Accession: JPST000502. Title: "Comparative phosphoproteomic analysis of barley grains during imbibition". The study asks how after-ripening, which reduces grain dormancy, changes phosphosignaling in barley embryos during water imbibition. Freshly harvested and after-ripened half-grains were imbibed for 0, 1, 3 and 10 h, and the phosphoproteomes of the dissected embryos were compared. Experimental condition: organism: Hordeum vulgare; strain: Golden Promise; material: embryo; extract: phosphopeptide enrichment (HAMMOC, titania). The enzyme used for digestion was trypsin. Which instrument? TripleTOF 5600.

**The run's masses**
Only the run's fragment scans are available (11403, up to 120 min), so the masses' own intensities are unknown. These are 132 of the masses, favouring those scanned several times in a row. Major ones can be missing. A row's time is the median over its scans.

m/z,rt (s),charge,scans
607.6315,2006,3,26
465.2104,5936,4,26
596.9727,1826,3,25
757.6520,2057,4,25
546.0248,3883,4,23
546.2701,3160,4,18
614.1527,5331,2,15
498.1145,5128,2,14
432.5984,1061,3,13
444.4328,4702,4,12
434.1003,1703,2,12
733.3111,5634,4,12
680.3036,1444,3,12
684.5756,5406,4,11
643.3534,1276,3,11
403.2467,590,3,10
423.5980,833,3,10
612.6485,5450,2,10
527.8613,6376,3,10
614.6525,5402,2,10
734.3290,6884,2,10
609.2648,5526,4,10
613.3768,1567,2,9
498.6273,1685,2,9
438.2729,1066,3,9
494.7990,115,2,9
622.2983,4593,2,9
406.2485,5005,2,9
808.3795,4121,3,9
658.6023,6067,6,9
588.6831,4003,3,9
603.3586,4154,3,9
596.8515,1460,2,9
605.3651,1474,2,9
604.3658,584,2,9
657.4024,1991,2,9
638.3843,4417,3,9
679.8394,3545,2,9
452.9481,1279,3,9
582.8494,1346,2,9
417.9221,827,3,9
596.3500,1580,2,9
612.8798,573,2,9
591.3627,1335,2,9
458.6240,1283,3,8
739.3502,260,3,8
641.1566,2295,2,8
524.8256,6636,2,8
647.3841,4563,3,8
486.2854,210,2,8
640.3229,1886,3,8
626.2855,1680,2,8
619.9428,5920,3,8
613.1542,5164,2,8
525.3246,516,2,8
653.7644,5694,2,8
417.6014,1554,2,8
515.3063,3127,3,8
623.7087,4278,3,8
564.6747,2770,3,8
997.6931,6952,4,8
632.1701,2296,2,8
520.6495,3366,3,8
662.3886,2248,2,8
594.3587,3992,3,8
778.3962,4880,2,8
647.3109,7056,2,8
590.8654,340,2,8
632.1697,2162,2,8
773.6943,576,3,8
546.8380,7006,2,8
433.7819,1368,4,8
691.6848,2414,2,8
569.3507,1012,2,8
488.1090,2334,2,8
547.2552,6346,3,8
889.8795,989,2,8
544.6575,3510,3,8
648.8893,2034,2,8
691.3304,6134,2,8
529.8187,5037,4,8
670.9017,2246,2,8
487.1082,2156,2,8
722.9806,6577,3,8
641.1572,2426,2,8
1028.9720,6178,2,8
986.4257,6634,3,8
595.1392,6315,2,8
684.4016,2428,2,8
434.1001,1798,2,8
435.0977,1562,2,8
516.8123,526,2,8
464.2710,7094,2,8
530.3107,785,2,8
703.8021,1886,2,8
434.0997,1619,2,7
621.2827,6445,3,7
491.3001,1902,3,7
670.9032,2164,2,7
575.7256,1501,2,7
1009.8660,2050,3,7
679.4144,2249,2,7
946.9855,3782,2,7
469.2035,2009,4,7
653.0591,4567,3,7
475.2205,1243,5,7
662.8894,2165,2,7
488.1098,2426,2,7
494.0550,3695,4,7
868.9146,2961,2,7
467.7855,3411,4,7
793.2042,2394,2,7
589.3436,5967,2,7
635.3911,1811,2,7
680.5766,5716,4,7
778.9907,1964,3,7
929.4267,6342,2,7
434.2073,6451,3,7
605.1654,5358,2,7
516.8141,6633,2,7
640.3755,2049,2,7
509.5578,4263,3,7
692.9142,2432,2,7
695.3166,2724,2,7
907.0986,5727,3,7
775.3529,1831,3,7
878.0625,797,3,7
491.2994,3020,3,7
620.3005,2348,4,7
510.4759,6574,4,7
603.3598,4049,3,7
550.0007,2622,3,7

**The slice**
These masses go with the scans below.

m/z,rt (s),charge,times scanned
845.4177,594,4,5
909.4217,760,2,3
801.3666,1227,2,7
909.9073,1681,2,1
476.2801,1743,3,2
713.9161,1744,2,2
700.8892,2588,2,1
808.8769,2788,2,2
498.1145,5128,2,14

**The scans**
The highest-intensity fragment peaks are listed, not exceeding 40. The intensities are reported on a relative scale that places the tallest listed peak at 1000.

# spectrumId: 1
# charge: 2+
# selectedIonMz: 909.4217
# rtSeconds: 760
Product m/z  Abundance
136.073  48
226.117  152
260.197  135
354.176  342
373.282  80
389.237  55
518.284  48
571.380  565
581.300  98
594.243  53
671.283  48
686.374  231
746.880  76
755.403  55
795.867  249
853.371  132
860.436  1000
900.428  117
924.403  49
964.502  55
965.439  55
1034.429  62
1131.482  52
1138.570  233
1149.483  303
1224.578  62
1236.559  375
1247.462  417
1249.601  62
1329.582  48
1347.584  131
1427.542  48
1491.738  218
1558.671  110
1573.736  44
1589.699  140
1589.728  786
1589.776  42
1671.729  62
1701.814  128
Peak annotations: 260.197 -> y(2), 373.282 -> y(3), 571.380 -> y(5), 594.243 -> b(5), 965.439 -> b(8), 1247.462 -> b(10), 1671.729 -> b(14), 1149.483 -> b(10)-H3PO4, 1347.584 -> b(12)-H3PO4, 1427.542 -> b(12)-H2O, 860.436 -> precursor-H3PO4²⁺, 136.073 -> imm(Y)
ID: YSVEDSQRS[Phospho]DPTLLK
How sure: 0.60
Runners-up: YSVEDS[Phospho]QRSDPTLLK, probability 0.30
The doubt is over which residue is modified.
Another precursor seems to contribute: NLPQQPQSAS[Phospho]PAEELK, 2+, precursor 908.93. Ions: 518.284 -> y(4), 686.374 -> y(6), 853.371 -> y(7), 1131.482 -> b(10), 1236.559 -> y(11), 1589.728 -> y(14)

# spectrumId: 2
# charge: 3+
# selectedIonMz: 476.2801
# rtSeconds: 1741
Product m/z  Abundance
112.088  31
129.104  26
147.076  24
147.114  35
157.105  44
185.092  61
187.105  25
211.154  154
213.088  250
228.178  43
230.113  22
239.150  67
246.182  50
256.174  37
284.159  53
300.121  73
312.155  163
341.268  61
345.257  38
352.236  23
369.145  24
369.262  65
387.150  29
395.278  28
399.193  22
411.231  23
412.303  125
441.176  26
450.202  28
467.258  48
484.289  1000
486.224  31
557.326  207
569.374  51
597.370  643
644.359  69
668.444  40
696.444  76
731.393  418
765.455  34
Peak annotations: 147.114 -> y(1), 246.182 -> y(2), 557.326 -> y(5), 644.359 -> y(6), 731.393 -> y(7), 256.174 -> b(2), 369.262 -> b(3), 484.289 -> b(4), 597.370 -> b(5), 696.444 -> b(6), 239.150 -> b(2)-NH3, 352.236 -> b(3)-NH3, 467.258 -> b(4)-NH3, 765.455 -> b(7)-H2O, 228.178 -> a(2), 341.268 -> a(3), 569.374 -> a(5), 668.444 -> a(6), 185.092 -> int. SP, 213.088 -> int. PD, 300.121 -> int. SPD, 312.155 -> int. PDV, 387.150 -> int. SSPD, 112.088 -> imm(R-NH3)
ID: RVIDLVSSPDVVK
How sure: 0.99
Runners-up: none

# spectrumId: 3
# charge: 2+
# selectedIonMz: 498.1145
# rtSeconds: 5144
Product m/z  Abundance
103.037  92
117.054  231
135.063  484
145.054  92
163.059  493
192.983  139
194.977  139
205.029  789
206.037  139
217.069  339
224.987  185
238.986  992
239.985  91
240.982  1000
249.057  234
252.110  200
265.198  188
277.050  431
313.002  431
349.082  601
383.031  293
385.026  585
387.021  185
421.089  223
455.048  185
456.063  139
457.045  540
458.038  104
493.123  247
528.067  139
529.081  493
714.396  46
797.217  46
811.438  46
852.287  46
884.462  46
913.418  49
Peak annotations: nothing assigned
ID: none found

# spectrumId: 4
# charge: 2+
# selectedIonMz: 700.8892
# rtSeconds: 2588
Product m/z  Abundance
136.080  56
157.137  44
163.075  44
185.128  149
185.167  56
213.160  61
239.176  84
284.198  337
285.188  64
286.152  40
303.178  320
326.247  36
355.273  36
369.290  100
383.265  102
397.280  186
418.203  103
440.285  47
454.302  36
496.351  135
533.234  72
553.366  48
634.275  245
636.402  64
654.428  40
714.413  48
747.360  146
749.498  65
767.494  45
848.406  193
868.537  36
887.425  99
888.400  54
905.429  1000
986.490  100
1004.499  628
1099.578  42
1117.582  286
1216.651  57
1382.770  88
Peak annotations: 303.178 -> y(2), 418.203 -> y(3), 533.234 -> y(4), 634.275 -> y(5), 747.360 -> y(6), 848.406 -> y(7), 905.429 -> y(8), 1004.499 -> y(9), 1117.582 -> y(10), 1216.651 -> y(11), 185.128 -> b(2), 284.198 -> b(3), 397.280 -> b(4), 496.351 -> b(5), 553.366 -> b(6), 654.428 -> b(7), 767.494 -> b(8), 868.537 -> b(9), 286.152 -> y(2)-NH3, 887.425 -> y(8)-H2O, 888.400 -> y(8)-NH3, 986.490 -> y(9)-H2O, 1099.578 -> y(10)-H2O, 636.402 -> b(7)-H2O, 749.498 -> b(8)-H2O, 213.160 -> int. VI, 383.265 -> int. AVIV
ID: IAVIVGTITDDQR
How sure: 0.99
Runners-up: none

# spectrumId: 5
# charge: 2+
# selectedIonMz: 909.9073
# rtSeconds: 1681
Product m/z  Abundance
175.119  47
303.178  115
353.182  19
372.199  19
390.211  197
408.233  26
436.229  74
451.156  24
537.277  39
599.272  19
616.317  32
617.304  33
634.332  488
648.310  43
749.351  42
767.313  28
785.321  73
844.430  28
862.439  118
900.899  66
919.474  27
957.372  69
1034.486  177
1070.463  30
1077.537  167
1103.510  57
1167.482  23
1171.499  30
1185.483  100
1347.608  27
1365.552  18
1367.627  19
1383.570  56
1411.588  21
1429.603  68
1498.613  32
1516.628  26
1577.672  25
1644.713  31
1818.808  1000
Peak annotations: 175.119 -> y(1), 303.178 -> y(2), 390.211 -> y(3), 537.277 -> y(4), 634.332 -> y(5), 785.321 -> y(6), 957.372 -> y(8), 1070.463 -> y(9), 1171.499 -> y(10), 1383.570 -> y(12), 1577.672 -> y(14), 436.229 -> b(5), 648.310 -> b(7), 749.351 -> b(8), 862.439 -> b(9), 919.474 -> b(10), 1034.486 -> b(11), 1185.483 -> b(12), 1429.603 -> b(14), 1516.628 -> b(15), 1644.713 -> b(16), 372.199 -> y(3)-H2O, 616.317 -> y(5)-H2O, 617.304 -> y(5)-NH3, 767.313 -> y(6)-H2O, 1365.552 -> y(12)-H2O, 844.430 -> b(9)-H2O, 1167.482 -> b(12)-H2O, 1411.588 -> b(14)-H2O, 1498.613 -> b(15)-H2O, 408.233 -> a(5), 900.899 -> precursor-H2O²⁺, 1818.808 -> precursor
ID: AAVGHPDTLGDC[Trioxidation]PFSQR
How sure: 0.90
Runners-up: none

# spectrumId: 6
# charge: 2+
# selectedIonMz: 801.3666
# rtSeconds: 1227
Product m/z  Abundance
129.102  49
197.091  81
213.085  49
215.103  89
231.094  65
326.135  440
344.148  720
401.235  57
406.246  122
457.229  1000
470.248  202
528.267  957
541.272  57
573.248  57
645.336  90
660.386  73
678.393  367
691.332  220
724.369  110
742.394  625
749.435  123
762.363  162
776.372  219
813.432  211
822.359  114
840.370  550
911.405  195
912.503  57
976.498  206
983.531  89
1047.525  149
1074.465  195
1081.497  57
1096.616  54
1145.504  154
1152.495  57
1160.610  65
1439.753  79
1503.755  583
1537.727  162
Peak annotations: 840.370 -> y(7), 911.405 -> y(8), 1074.465 -> y(9), 1145.504 -> y(10), 573.248 -> y(10)²⁺, 215.103 -> b(2), 344.148 -> b(3), 457.229 -> b(4), 528.267 -> b(5), 691.332 -> b(6), 762.363 -> b(7), 129.102 -> y(1)-H2O, 645.336 -> y(6)-H3PO4, 742.394 -> y(7)-H3PO4, 776.372 -> y(7)-CH4SO, 822.359 -> y(7)-H2O, 813.432 -> y(8)-H3PO4, 976.498 -> y(9)-H3PO4, 1047.525 -> y(10)-H3PO4, 1160.610 -> y(11)-H3PO4, 197.091 -> b(2)-H2O, 326.135 -> b(3)-H2O
ID: [Acetyl]-ATELAYAPPM[Oxidation]KS[Phospho]GK
How sure: 0.99
Runners-up: none

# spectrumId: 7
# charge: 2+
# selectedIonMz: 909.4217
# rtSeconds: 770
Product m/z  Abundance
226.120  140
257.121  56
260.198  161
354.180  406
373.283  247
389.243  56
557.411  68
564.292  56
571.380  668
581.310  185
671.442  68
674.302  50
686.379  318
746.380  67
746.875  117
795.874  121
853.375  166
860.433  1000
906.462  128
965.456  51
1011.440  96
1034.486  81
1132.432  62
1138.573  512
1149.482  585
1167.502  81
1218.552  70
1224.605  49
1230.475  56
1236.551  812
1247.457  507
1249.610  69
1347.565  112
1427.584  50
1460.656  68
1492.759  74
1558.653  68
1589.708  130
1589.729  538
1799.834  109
Peak annotations: 260.198 -> y(2), 373.283 -> y(3), 571.380 -> y(5), 1224.605 -> y(10), 1132.432 -> b(9), 1247.457 -> b(10), 1558.653 -> b(13), 1149.482 -> b(10)-H3PO4, 674.302 -> b(12)-H3PO4²⁺, 1460.656 -> b(13)-H3PO4, 860.433 -> precursor-H3PO4²⁺
ID: YSVEDS[Phospho]QRSDPTLLK
How sure: 0.60
Runners-up: YSVEDSQRS[Phospho]DPTLLK, probability 0.20; anything else, probability 0.20
The doubt is over which residue is modified.
Another precursor seems to contribute: NLPQQPQSAS[Phospho]PAEELK, 2+, precursor 908.93. Ions: 389.243 -> y(3), 581.310 -> b(5), 686.379 -> y(6), 853.375 -> y(7), 1011.440 -> y(9), 1236.551 -> y(11), 1589.729 -> y(14)

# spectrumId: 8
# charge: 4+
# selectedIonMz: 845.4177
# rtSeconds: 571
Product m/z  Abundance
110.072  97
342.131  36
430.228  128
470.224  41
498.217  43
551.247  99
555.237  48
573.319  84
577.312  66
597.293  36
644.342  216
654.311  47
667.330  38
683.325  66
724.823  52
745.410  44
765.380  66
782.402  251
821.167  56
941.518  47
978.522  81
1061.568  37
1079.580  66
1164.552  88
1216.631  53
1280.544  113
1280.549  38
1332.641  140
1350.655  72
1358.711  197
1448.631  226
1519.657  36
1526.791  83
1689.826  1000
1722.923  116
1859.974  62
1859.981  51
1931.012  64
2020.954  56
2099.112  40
Peak annotations: 430.228 -> y(4), 1280.544 -> y(12), 1448.631 -> y(14), 724.823 -> y(14)²⁺, 1519.657 -> y(15), 2020.954 -> y(20), 470.224 -> b(4), 683.325 -> b(7), 782.402 -> b(8), 978.522 -> b(10), 1079.580 -> b(11), 1216.631 -> b(12), 644.342 -> b(13)²⁺, 1358.711 -> b(14), 1526.791 -> b(16), 1722.923 -> b(18), 1859.974 -> b(19), 1931.012 -> b(20), 2099.112 -> b(22), 1350.655 -> y(14)-H3PO4, 765.380 -> b(8)-NH3, 1061.568 -> b(11)-H2O, 1689.826 -> precursor²⁺, 342.131 -> int. PED, 498.217 -> int. PAAEE, 555.237 -> int. PEDAAA, 577.312 -> int. PVTHAA, 110.072 -> imm(H)
ID: KPEDAAAVPVTHAAPAPVHAPAPAAEEVSS[Phospho]PDAK
How sure: 0.70
Runners-up: KPEDAAAVPVTHAAPAPVHAPAPAAEEVS[Phospho]SPDAK, probability 0.15
The doubt is over which residue is modified.

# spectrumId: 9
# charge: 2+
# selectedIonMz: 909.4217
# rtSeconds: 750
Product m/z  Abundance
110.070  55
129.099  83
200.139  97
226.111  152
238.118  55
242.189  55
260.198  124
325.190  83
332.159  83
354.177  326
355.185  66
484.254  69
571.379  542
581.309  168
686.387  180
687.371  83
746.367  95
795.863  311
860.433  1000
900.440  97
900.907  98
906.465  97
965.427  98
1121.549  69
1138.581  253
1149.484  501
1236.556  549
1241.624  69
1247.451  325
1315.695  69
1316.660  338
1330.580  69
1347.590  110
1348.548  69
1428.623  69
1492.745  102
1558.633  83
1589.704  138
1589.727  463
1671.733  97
Peak annotations: 260.198 -> y(2), 571.379 -> y(5), 965.427 -> b(8), 1247.451 -> b(10), 1558.633 -> b(13), 1671.733 -> b(14), 332.159 -> b(3)-H2O, 1149.484 -> b(10)-H3PO4, 1347.590 -> b(12)-H3PO4, 860.433 -> precursor-H3PO4²⁺, 900.907 -> precursor-NH3²⁺
ID: YSVEDSQRS[Phospho]DPTLLK
How sure: 0.65
Runners-up: YSVEDS[Phospho]QRSDPTLLK, probability 0.20; anything else, probability 0.15
The doubt is over which residue is modified.

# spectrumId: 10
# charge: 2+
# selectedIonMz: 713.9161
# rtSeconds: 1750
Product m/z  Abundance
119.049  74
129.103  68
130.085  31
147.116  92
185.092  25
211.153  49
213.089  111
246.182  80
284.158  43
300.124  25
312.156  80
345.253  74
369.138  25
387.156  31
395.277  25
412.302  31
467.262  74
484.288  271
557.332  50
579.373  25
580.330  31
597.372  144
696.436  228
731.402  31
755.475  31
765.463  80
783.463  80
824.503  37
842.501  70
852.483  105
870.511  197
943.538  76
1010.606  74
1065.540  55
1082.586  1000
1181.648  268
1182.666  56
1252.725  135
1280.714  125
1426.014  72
Same neutral mass as scan 2, at another charge and at about the same time. Shared peaks include scan 2's b(4), b(5), b(6), y(2), y(5) and y(7).
Peak annotations: 246.182 -> y(2), 345.253 -> y(3), 557.332 -> y(5), 731.402 -> y(7), 943.538 -> y(9), 484.288 -> b(4), 597.372 -> b(5), 696.436 -> b(6), 783.463 -> b(7), 870.511 -> b(8), 1082.586 -> b(10), 1181.648 -> b(11), 1280.714 -> b(12), 129.103 -> y(1)-H2O, 130.085 -> y(1)-NH3, 1252.725 -> y(12)-H2O, 467.262 -> b(4)-NH3, 765.463 -> b(7)-H2O, 852.483 -> b(8)-H2O, 1065.540 -> b(10)-NH3, 755.475 -> a(7), 185.092 -> int. SP, 213.089 -> int. PD, 312.156 -> int. PDV
ID: RVIDLVSSPDVVK
How sure: 0.99
Runners-up: none

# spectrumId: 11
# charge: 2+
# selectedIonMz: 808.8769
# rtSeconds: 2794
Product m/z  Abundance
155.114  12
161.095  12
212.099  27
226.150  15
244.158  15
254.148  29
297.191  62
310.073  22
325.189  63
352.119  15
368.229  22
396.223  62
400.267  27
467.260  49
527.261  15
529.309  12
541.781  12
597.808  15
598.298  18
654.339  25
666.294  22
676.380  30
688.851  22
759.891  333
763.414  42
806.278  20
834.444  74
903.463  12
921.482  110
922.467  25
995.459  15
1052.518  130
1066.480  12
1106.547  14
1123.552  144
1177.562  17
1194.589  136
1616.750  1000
Peak annotations: 400.267 -> y(3), 529.309 -> y(4), 676.380 -> y(5), 763.414 -> y(6), 834.444 -> y(7), 921.482 -> y(8), 1052.518 -> y(9), 1123.552 -> y(10), 1194.589 -> y(11), 597.808 -> y(11)²⁺, 654.339 -> y(12)²⁺, 903.463 -> y(8)-H2O, 1106.547 -> y(10)-NH3, 1177.562 -> y(11)-NH3, 688.851 -> y(13)-H3PO4²⁺, 212.099 -> b(3)-H3PO4, 325.189 -> b(4)-H3PO4, 396.223 -> b(5)-H3PO4, 467.260 -> b(6)-H3PO4, 598.298 -> b(7)-H3PO4, 759.891 -> precursor-H3PO4²⁺, 1616.750 -> precursor
ID: AAS[Phospho]IAAMSASFERPK
How sure: 0.99
Runners-up: none

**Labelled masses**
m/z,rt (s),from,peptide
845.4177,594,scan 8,KPEDAAAVPVTHAAPAPVHAPAPAAEEVSS[Phospho]PDAK (site uncertain)
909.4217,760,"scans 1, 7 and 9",YSVEDSQRS[Phospho]DPTLLK (site uncertain)
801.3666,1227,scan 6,[Acetyl]-ATELAYAPPM[Oxidation]KS[Phospho]GK
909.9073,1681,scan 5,AAVGHPDTLGDC[Trioxidation]PFSQR
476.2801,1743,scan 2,RVIDLVSSPDVVK
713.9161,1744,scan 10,RVIDLVSSPDVVK
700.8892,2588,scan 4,IAVIVGTITDDQR
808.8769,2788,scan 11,AAS[Phospho]IAAMSASFERPK
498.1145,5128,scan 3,unlabelled